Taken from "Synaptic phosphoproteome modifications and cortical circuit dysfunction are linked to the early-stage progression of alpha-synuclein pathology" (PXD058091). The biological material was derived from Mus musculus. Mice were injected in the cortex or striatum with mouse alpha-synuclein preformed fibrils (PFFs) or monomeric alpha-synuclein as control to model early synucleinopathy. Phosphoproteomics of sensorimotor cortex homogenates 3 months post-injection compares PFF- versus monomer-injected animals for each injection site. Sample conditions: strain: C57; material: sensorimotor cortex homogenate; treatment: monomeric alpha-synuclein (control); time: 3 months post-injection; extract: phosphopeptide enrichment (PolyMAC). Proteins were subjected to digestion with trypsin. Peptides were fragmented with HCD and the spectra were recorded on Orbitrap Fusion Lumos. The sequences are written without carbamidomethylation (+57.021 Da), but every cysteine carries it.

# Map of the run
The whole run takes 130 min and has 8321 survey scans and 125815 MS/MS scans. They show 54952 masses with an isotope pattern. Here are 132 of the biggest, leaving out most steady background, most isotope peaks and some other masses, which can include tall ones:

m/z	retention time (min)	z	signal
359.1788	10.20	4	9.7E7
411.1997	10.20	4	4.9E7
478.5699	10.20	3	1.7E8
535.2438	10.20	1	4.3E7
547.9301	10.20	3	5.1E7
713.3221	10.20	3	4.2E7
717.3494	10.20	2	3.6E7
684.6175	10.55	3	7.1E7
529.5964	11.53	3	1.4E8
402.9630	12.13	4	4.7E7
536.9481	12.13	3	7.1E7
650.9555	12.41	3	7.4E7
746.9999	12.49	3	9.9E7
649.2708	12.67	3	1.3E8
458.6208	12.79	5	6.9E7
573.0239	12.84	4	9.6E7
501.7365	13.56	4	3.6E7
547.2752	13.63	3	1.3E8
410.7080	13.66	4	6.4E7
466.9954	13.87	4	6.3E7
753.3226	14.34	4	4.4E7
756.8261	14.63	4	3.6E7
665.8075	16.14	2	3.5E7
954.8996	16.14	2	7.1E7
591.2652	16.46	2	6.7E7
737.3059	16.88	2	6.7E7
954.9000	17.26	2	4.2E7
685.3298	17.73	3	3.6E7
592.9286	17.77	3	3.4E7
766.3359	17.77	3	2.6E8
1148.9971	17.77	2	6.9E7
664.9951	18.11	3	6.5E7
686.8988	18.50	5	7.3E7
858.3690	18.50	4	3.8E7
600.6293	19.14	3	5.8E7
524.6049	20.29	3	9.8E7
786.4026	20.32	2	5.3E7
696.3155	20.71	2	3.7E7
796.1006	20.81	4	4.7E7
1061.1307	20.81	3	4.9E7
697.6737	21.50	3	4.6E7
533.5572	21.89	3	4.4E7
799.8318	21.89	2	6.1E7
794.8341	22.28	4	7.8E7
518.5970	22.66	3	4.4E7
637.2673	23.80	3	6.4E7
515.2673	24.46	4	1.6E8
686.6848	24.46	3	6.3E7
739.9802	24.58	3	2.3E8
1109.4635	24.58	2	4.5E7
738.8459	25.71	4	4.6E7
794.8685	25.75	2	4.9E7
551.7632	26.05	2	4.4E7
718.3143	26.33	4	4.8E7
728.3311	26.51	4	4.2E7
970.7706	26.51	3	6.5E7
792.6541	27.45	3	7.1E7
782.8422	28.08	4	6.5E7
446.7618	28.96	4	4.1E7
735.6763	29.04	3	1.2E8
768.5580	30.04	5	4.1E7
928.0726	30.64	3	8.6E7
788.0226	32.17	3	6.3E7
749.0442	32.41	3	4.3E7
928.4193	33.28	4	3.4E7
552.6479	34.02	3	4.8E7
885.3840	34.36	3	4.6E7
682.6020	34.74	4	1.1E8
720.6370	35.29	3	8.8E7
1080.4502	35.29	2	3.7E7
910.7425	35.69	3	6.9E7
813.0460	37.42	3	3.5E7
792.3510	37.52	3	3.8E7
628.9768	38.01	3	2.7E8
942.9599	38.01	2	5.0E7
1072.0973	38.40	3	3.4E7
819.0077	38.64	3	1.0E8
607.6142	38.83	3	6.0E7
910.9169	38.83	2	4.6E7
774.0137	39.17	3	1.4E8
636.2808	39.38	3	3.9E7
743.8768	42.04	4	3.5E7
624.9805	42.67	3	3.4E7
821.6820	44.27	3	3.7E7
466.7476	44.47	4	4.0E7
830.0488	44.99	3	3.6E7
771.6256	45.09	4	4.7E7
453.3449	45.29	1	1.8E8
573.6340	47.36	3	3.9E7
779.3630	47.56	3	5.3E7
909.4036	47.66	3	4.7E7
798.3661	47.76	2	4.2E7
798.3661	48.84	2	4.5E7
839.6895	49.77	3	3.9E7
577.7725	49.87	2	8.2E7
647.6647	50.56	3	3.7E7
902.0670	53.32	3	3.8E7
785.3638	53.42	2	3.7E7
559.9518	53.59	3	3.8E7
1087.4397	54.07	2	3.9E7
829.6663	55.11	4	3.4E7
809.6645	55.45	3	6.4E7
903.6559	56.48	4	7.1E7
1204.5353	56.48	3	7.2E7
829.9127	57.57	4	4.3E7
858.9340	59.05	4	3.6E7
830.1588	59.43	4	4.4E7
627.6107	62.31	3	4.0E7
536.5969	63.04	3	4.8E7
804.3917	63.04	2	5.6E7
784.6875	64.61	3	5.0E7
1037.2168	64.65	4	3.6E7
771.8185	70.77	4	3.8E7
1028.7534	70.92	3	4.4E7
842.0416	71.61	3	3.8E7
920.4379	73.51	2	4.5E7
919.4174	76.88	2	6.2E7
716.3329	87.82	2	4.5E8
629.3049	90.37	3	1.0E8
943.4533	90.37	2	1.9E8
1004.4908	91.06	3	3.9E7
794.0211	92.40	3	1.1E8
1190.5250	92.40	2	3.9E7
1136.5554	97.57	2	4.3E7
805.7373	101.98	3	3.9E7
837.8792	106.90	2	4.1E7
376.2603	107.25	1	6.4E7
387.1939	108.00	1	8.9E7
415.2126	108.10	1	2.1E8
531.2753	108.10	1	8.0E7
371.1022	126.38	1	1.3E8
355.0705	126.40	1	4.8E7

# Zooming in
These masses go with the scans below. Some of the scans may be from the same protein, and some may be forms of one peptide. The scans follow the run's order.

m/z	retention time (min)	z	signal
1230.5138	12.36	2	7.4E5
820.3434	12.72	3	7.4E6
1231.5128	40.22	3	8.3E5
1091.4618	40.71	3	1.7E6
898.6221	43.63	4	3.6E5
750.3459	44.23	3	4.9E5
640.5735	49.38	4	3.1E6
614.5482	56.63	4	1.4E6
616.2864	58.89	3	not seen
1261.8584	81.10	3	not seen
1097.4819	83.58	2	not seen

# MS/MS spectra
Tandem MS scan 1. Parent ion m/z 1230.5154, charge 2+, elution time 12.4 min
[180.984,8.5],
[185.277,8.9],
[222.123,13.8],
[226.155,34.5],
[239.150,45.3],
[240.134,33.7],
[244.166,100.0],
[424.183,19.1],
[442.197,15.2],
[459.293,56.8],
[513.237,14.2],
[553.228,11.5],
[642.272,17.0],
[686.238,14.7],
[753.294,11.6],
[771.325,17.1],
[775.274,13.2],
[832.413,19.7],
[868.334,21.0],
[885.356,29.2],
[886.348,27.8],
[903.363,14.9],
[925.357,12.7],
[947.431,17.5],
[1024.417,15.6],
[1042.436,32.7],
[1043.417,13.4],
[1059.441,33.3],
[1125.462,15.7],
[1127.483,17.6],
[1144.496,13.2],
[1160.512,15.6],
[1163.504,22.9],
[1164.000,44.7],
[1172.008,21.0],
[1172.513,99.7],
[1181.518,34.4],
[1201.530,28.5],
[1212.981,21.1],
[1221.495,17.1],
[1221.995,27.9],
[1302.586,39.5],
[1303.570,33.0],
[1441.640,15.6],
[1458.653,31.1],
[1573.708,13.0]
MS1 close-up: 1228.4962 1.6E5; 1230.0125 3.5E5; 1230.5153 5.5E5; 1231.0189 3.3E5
Fragment annotation: 226.155 [y2-H2O] | 239.150 [b2-H2O] | 240.134 [b2-NH3] | 244.166 [y2] | 442.197 [b4-NH3] | 459.293 [y4] | 513.237 [b5-NH3] | 642.272 [b6-NH3] | 771.325 [b7-NH3] | 832.413 [y7] | 885.356 [b8-H2O] | 886.348 [b8-NH3] | 903.363 [b8] | 947.431 [y8] | 1042.436 [b10-NH3] | 1059.441 [b10] | 1144.496 [y10-H3PO4] | 1160.512 [b11] | 1201.530 [y11-H3PO4] | 1221.495 [prec-NH3²⁺] | 1221.995 [prec-NH3²⁺ M+1] | 1302.586 [y12-H3PO4] | 1458.653 [y14-H3PO4] | 1573.708 [y15-H3PO4]
Proposed peptide: QKSDAEEDGVTGS(+79.97)QDEEDSKPK at M+1 (confidence 0.85)
From: Calnexin (Canx, P35564)

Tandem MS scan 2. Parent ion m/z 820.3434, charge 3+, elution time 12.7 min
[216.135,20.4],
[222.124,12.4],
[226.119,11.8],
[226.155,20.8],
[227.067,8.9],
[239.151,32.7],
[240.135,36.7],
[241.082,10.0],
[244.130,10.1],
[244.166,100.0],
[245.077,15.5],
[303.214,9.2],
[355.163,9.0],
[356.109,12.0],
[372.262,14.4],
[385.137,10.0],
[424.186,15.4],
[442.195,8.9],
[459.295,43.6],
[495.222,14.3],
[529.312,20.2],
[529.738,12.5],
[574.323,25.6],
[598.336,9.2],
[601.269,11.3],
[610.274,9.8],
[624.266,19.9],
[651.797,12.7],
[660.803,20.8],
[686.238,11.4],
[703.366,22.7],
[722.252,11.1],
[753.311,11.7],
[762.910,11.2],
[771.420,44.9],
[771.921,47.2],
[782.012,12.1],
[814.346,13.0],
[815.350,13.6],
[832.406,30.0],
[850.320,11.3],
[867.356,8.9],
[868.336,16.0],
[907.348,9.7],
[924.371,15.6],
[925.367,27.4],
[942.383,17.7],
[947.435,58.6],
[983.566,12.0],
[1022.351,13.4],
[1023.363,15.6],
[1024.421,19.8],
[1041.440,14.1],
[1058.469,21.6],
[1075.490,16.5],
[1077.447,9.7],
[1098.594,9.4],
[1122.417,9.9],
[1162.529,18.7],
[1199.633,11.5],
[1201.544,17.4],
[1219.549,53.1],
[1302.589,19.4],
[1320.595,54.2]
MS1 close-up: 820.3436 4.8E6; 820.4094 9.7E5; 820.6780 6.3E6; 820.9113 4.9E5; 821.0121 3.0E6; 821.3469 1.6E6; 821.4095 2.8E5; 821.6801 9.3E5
Fragment annotation: 216.135 [int. SK] | 226.155 [y2-H2O] | 227.067 [int. ED-H2O] | 239.151 [b2-H2O] | 240.135 [b2-NH3] | 244.166 [y2] | 245.077 [int. ED] | 372.262 [y3] | 459.295 [y4] | 529.738 [y9-NH3²⁺] | 574.323 [y5] | 601.269 [y11-H2O²⁺] | 610.274 [y11²⁺] | 651.797 [y12-H2O²⁺] | 660.803 [y12²⁺] | 703.366 [y6] | 722.252 [b6-NH3] | 814.346 [prec-H2O³⁺] | 832.406 [y7] | 942.383 [b9-H3PO4] | 947.435 [y8] | 1022.351 [b9-H2O] | 1023.363 [b9-H2O M+1] | 1041.440 [b10-H3PO4] | 1058.469 [y9-NH3] | 1075.490 [y9] | 1122.417 [b10-NH3] | 1162.529 [y10] | 1201.544 [y11-H2O] | 1219.549 [y11] | 1302.589 [y12-H2O] | 1320.595 [y12]
Proposed peptide: QKS(+79.97)DAEEDGVTGSQDEEDSKPK (confidence 0.98)
From: Calnexin (Canx, P35564)

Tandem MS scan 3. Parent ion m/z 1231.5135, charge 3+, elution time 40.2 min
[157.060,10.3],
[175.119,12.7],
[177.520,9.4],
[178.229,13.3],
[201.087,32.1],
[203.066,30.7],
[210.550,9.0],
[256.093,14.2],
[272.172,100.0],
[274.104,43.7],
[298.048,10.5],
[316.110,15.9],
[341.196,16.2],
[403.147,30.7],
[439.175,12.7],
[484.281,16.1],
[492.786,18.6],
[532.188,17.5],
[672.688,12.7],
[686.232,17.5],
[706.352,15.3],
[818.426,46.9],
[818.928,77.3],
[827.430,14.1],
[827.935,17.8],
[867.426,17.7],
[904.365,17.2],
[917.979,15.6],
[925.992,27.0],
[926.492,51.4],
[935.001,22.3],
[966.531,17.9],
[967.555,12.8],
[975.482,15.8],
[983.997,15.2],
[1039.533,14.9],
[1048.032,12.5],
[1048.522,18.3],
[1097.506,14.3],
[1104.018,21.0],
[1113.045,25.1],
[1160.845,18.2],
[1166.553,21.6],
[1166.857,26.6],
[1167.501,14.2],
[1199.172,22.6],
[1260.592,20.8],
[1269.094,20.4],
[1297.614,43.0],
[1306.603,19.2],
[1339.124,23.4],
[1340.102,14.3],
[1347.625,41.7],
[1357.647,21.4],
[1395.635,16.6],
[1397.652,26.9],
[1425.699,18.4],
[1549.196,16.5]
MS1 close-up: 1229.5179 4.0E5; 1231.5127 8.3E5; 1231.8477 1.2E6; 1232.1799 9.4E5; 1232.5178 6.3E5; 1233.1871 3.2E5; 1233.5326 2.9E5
Fragment annotation: 175.119 [y1] | 203.066 [b2] | 256.093 [b3-H2O] | 272.172 [y2] | 274.104 [b3] | 341.196 [y3-H3PO4] | 403.147 [b4] | 439.175 [y3] | 532.188 [b5] | 686.232 [b7-H2O] | 818.426 [y14-H3PO4²⁺] | 818.928 [y14-H3PO4²⁺ M+1] | 867.426 [y14²⁺] | 904.365 [b9] | 925.992 [y16-H3PO4²⁺] | 926.492 [y16-H3PO4²⁺ M+1] | 966.531 [y8-H3PO4] | 1048.032 [y18-H3PO4²⁺]
Proposed peptide: SDAEEDGVTGS(+79.97)QDEEDSKPKAEEDEILNRS(+79.97)PR (confidence 0.50); or SDAEEDGVT(+79.97)GSQDEEDSKPKAEEDEILNRS(+79.97)PR (confidence 0.35)
The peaks do not settle the modification site.
From: Calnexin (Canx, P35564)

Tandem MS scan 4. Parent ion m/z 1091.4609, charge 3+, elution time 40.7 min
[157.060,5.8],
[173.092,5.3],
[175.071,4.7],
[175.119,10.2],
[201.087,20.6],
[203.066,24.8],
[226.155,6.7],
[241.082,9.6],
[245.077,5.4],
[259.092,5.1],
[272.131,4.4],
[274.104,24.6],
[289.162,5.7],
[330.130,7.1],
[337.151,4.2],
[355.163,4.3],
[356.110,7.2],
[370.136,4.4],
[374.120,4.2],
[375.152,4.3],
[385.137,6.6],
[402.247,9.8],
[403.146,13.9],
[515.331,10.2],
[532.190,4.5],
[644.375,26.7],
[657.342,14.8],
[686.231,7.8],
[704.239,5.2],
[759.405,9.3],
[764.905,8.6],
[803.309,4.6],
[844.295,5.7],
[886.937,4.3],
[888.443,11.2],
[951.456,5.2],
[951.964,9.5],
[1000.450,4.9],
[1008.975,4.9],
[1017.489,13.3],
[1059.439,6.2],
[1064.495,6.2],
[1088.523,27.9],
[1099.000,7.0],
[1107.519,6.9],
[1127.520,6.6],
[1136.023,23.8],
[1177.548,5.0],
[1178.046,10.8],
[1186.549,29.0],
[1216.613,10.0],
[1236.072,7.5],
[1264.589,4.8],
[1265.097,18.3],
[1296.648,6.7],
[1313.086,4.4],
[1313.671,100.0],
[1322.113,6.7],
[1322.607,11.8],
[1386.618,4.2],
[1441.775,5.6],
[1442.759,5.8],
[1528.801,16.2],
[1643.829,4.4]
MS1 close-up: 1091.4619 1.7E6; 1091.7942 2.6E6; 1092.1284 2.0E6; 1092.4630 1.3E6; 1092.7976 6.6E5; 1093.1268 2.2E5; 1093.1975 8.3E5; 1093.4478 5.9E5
Fragment annotation: 173.092 [int. AE-CO] | 175.071 [a2] | 175.119 [y1] | 201.087 [int. AE] | 203.066 [b2] | 226.155 [int. KP] | 241.082 [int. EE-H2O] | 245.077 [int. ED] | 259.092 [int. EE] | 274.104 [b3] | 289.162 [y2] | 330.130 [int. AEE] | 356.110 [int. EED-H2O] | 374.120 [int. EED] | 375.152 [a4] | 385.137 [b4-H2O] | 402.247 [y3] | 403.146 [b4] | 515.331 [y4] | 532.190 [b5] | 644.375 [y5] | 657.342 [y11²⁺] | 686.231 [b7-H2O] | 704.239 [b7] | 759.405 [y6] | 764.905 [y13²⁺] | 803.309 [b8] | 886.937 [y15²⁺] | 888.443 [y7] | 951.456 [y16²⁺] | 951.964 [y16²⁺ M+1] | 1000.450 [y8-NH3] | 1008.975 [y17²⁺] | 1017.489 [y8] | 1064.495 [y18-NH3²⁺] | 1088.523 [y9] | 1107.519 [y19-H3PO4²⁺] | 1136.023 [y20-H3PO4²⁺] | 1186.549 [y21-H3PO4²⁺] | 1216.613 [y10] | 1236.072 [y22-H3PO4²⁺] | 1264.589 [y23-H3PO4²⁺] | 1296.648 [y11-NH3] | 1313.671 [y11] | 1322.113 [y24-H3PO4²⁺] | 1322.607 [y24-H3PO4²⁺ M+1] | 1386.618 [y25-H3PO4²⁺] | 1441.775 [y12] | 1528.801 [y13] | 1643.829 [y14]
Proposed peptide: SDAEEDGVTGS(+79.97)QDEEDSKPKAEEDEILNR (confidence 0.98)
From: Calnexin (Canx, P35564)

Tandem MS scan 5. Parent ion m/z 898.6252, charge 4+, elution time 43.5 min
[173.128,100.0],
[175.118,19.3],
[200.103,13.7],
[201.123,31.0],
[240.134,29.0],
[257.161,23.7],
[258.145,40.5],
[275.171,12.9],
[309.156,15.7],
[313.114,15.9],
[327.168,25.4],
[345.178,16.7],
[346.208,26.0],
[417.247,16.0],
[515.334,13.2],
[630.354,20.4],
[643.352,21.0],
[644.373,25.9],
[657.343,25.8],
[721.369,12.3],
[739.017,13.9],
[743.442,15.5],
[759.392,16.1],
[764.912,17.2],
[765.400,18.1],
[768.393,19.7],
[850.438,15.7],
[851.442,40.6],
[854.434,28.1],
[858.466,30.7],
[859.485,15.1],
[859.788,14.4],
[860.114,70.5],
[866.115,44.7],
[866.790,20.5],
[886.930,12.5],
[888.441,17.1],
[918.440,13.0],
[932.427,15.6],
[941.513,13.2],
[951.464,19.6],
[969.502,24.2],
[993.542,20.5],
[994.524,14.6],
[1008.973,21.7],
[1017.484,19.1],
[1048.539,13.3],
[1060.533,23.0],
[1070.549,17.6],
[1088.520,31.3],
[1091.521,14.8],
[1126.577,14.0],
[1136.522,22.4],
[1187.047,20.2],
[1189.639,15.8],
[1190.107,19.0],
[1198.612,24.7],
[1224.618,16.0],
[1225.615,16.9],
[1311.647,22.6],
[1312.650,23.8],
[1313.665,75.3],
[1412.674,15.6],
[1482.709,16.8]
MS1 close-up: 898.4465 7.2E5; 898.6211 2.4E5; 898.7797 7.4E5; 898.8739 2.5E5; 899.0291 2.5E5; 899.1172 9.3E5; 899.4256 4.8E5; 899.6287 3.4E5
Fragment annotation: 175.118 [y1] | 240.134 [b2] | 258.145 [int. GVT] | 309.156 [b3-H3PO4] | 515.334 [y4] | 644.373 [y5] | 657.343 [y11²⁺] | 759.392 [y6] | 764.912 [y13²⁺] | 886.930 [y15²⁺] | 888.441 [y7] | 951.464 [y16²⁺] | 1008.973 [y17²⁺] | 1017.484 [y8] | 1088.520 [y9] | 1198.612 [y10-H2O] | 1313.665 [y11]
Proposed peptide: (-17.03)-QKS(+79.97)DAEEDGVTGS(+79.97)QDEEDSKPKAEEDEILNR (confidence 0.40); or (-17.03)-QKS(+79.97)DAEEDGVT(+79.97)GSQDEEDSKPKAEEDEILNR (confidence 0.35); or (-17.03)-QKSDAEEDGVT(+79.97)GS(+79.97)QDEEDSKPKAEEDEILNR (confidence 0.10)
The peaks do not settle the modification site.
From: Calnexin (Canx, P35564)

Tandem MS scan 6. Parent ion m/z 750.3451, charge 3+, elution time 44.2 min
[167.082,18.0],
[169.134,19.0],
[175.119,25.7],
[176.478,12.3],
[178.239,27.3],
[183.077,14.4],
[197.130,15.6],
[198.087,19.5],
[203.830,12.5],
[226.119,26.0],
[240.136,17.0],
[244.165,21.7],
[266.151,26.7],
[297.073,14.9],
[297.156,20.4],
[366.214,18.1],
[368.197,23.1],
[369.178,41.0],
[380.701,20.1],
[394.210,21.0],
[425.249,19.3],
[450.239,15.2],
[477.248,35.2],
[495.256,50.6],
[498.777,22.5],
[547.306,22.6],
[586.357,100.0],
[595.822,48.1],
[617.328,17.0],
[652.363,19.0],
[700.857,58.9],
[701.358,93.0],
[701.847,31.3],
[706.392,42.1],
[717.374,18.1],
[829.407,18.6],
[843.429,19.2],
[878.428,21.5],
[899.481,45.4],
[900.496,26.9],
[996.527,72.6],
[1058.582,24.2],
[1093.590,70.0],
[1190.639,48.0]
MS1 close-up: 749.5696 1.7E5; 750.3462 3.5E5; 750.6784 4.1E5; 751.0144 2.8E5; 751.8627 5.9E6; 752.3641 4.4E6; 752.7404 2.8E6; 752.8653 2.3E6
Fragment annotation: 198.087 [b3-H3PO4] | 394.210 [b5-H3PO4] | 450.239 [y8²⁺] | 495.256 [b6-H3PO4] | 498.777 [y9²⁺] | 547.306 [y10²⁺] | 586.357 [y5] | 595.822 [y11²⁺] | 899.481 [y8] | 996.527 [y9] | 1093.590 [y10] | 1190.639 [y11]
Proposed peptide: GAS(+79.97)PVTPS(+79.97)TTPPPPTDPQLTK (confidence 0.30); or GAS(+79.97)PVTPSTT(+79.97)PPPPTDPQLTK (confidence 0.30); or GAS(+79.97)PVTPST(+79.97)TPPPPTDPQLTK (confidence 0.10); or GASPVT(+79.97)PSTT(+79.97)PPPPTDPQLTK (confidence 0.05)
The peaks do not settle the modification site.
From: Centrosomal protein of 170 kDa protein B (Cep170b, Q80U49), if the peptide is right

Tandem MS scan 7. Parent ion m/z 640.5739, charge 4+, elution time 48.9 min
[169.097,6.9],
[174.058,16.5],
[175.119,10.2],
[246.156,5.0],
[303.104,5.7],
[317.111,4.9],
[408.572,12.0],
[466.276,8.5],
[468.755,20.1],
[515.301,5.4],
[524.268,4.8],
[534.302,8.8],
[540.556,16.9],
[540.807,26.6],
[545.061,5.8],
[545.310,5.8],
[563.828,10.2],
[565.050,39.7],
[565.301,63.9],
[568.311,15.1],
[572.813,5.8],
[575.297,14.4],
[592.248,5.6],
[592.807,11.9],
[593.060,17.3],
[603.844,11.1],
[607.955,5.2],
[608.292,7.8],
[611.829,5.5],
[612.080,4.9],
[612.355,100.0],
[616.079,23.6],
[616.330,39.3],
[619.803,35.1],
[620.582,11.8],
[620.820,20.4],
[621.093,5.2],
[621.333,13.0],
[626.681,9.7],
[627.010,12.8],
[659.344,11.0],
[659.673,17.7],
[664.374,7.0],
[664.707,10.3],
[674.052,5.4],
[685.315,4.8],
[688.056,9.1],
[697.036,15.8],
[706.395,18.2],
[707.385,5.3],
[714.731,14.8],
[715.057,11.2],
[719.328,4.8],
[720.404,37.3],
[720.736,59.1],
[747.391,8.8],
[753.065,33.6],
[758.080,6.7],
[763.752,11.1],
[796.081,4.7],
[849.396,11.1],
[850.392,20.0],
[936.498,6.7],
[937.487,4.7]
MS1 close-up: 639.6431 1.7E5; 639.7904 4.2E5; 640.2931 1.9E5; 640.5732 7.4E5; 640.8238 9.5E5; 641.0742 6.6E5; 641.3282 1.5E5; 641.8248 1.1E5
Fragment annotation: 174.058 [b1] | 175.119 [y1] | 303.104 [b2] | 408.572 [y12³⁺] | 466.276 [y4] | 515.301 [y10²⁺] | 563.828 [y11²⁺] | 565.050 [y21⁴⁺] | 565.301 [y21⁴⁺ M+1] | 568.311 [y15³⁺] | 603.844 [y12-NH3²⁺] | 612.355 [y12²⁺] | 616.079 [prec-H3PO4⁴⁺] | 616.330 [prec-H3PO4⁴⁺ M+1] | 619.803 [b11-H3PO4²⁺] | 659.344 [y18³⁺] | 659.673 [y18³⁺ M+1] | 697.036 [y19³⁺] | 753.065 [y21³⁺] | 796.081 [y22³⁺]
Proposed peptide: (+42.01)-MEPALGSERRS(+79.97)PPGPGVPRPPPR (confidence 0.85); or (+42.01)-MEPALGS(+79.97)ERRSPPGPGVPRPPPR (confidence 0.05)
The peaks do not settle the modification site.
From: Transmembrane protein 163 (Tmem163, Q8C996)

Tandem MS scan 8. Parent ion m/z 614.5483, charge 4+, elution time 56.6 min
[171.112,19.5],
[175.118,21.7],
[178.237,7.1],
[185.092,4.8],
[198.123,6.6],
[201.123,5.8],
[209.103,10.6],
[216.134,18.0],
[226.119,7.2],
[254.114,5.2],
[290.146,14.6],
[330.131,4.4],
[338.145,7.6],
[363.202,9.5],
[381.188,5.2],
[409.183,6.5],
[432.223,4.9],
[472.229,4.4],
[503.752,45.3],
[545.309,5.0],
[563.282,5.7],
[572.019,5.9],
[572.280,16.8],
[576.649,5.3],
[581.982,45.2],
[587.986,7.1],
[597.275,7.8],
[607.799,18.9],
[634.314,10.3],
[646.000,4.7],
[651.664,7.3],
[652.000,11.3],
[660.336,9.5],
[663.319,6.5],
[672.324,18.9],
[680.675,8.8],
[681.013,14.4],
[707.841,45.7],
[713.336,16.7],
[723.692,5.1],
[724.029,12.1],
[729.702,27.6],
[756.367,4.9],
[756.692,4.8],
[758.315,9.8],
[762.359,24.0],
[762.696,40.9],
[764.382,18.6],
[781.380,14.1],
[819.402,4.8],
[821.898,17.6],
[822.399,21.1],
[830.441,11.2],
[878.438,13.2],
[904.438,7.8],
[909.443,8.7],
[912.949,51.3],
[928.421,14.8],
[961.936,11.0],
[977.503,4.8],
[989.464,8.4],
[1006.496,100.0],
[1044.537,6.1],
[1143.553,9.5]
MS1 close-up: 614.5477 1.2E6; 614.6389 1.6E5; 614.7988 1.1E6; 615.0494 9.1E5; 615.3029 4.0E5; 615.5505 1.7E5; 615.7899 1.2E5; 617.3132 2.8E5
Fragment annotation: 171.112 [b2] | 175.118 [y1] | 198.123 [int. PQ-CO] | 209.103 [int. AH] | 216.134 [int. SK] | 226.119 [int. PQ] | 290.146 [y2] | 338.145 [int. EAH] | 363.202 [int. FSK] | 409.183 [int. KS(+79.97)L] | 472.229 [y12³⁺] | 503.752 [y8²⁺] | 572.019 [y19⁴⁺] | 572.280 [y9²⁺] | 607.799 [y10²⁺] | 634.314 [y5] | 663.319 [y11-H2O²⁺] | 672.324 [y11²⁺] | 707.841 [y12²⁺] | 713.336 [y18³⁺] | 762.359 [y19³⁺] | 762.696 [y19³⁺ M+1] | 764.382 [y13²⁺] | 781.380 [y6] | 821.898 [y14²⁺] | 822.399 [y14²⁺ M+1] | 830.441 [b8-H3PO4] | 878.438 [y15²⁺] | 909.443 [y7] | 912.949 [y16-H3PO4²⁺] | 928.421 [b8] | 961.936 [y16²⁺] | 989.464 [y8-NH3] | 1006.496 [y8] | 1143.553 [y9]
Proposed peptide: AVFSKS(+79.97)LDIAEAHPQFSKEDR (confidence 0.90); or AVFS(+79.97)KSLDIAEAHPQFSKEDR (confidence 0.05)
The peaks do not settle the modification site.
From: BR serine/threonine kinase 2 (Brsk2, G3UWV4)

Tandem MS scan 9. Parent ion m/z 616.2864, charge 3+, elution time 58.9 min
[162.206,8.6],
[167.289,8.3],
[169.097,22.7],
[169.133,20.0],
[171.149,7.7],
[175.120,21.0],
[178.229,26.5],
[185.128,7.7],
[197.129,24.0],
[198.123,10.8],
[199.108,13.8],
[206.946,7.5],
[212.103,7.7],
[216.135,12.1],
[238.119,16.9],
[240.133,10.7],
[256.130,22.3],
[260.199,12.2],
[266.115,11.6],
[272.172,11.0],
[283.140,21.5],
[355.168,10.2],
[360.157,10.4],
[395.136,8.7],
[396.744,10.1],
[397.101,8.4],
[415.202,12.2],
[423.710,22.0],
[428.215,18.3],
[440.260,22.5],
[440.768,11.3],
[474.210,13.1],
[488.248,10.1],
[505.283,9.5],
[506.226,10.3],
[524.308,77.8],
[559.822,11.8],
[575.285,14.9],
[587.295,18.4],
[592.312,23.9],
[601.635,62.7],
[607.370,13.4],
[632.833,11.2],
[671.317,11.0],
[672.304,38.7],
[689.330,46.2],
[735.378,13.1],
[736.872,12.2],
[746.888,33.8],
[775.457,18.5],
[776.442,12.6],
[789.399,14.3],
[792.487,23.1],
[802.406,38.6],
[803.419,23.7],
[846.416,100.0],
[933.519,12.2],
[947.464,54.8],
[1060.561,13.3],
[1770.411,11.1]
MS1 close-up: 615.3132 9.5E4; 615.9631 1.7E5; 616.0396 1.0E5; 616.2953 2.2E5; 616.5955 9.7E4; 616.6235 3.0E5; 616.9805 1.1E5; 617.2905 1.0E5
Fragment annotation: 198.123 [b2-H2O] | 199.108 [b2-NH3] | 216.135 [b2] | 260.199 [y2] | 360.157 [int. PDF] | 423.710 [y8-H3PO4²⁺] | 428.215 [b4] | 488.248 [y4-NH3] | 505.283 [y4] | 575.285 [b5] | 592.312 [y5] | 671.317 [b6-H2O] | 672.304 [b6-NH3] | 689.330 [b6] | 789.399 [y7-H3PO4] | 802.406 [b7] | 846.416 [y8-H3PO4] | 947.464 [y9-H3PO4] | 1060.561 [y10-H3PO4]
Proposed peptide: KSPDFNLTGS(+79.97)QSNMLK (confidence 0.98)
From: Glutamate receptor ionotropic, NMDA 2A (Grin2a, P35436)

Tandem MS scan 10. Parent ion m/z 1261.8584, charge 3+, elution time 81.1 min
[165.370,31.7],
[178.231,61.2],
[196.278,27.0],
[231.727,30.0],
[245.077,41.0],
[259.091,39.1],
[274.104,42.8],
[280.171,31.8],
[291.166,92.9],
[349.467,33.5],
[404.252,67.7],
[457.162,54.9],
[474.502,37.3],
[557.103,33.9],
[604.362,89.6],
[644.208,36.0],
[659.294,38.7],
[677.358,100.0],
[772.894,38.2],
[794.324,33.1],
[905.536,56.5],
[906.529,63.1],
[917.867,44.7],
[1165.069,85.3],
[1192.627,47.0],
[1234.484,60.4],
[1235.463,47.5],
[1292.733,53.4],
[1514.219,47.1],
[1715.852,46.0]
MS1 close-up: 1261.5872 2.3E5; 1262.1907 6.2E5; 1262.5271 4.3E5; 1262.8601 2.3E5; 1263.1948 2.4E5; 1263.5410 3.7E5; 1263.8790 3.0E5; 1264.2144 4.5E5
Fragment annotation: 274.104 [b3] | 291.166 [y3] | 404.252 [y4] | 604.362 [y6] | 905.536 [y9] | 1192.627 [y12]
Proposed peptide: SADECDGGST(+79.97)PRPPEDS(+79.97)LSGDSDVDTASTISLLSGK (confidence 0.10); or SADECDGGST(+79.97)PRPPEDSLS(+79.97)GDSDVDTASTISLLSGK (confidence 0.10); or SADECDGGS(+79.97)T(+79.97)PRPPEDSLSGDSDVDTASTISLLSGK (confidence 0.10); or SADECDGGST(+79.97)PRPPEDSLSGDS(+79.97)DVDTASTISLLSGK (confidence 0.05)
The peaks do not settle the modification site.
From: Centrosomal protein of 170 kDa protein B (Cep170b, Q80U49), if the peptide is right

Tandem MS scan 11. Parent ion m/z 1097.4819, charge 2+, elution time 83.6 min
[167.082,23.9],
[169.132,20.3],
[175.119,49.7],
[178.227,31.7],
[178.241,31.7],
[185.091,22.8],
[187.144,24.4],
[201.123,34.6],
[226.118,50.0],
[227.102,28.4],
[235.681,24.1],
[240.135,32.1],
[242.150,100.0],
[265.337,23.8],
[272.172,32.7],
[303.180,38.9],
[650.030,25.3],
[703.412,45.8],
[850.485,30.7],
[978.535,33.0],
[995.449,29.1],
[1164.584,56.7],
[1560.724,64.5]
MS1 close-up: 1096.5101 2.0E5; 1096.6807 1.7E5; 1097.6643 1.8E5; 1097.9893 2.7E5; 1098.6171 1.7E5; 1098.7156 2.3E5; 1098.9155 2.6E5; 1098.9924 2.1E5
Fragment annotation: 175.119 [y1] | 201.123 [int. SL] | 242.150 [b2] | 303.180 [y2] | 703.412 [y6] | 850.485 [y7] | 978.535 [y8] | 1164.584 [y10] | 1560.724 [y14-H3PO4]
Proposed peptide: LQIT(+79.97)PDS(+79.97)N(+0.98)GEQFSSLIQR (confidence 0.90)
From: E3 ubiquitin-protein ligase NEDD4-like (Nedd4l, Q8CFI0)

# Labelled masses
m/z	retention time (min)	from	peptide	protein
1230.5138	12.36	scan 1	QKSDAEEDGVTGS(+79.97)QDEEDSKPK at M+1	Canx
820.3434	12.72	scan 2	QKS(+79.97)DAEEDGVTGSQDEEDSKPK	Canx
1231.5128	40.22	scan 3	SDAEEDGVTGS(+79.97)QDEEDSKPKAEEDEILNRS(+79.97)PR (site uncertain)	Canx
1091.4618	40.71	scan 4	SDAEEDGVTGS(+79.97)QDEEDSKPKAEEDEILNR	Canx
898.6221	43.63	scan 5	(-17.03)-QKS(+79.97)DAEEDGVTGS(+79.97)QDEEDSKPKAEEDEILNR (site uncertain)	Canx
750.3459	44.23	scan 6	GAS(+79.97)PVTPS(+79.97)TTPPPPTDPQLTK (only a guess)	Cep170b, if the peptide is right
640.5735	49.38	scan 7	(+42.01)-MEPALGSERRS(+79.97)PPGPGVPRPPPR (site uncertain)	Tmem163
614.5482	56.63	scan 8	AVFSKS(+79.97)LDIAEAHPQFSKEDR (site uncertain)	Brsk2
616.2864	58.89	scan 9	KSPDFNLTGS(+79.97)QSNMLK	Grin2a
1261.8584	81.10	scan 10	SADECDGGST(+79.97)PRPPEDS(+79.97)LSGDSDVDTASTISLLSGK (only a guess)	Cep170b, if the peptide is right
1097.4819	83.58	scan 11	LQIT(+79.97)PDS(+79.97)N(+0.98)GEQFSSLIQR	Nedd4l

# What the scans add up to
- Scans 1, 2, 3, 4 and 5: 4 peptides of Calnexin (Canx, P35564). These scans cover residues 551-584 of its 591 residues.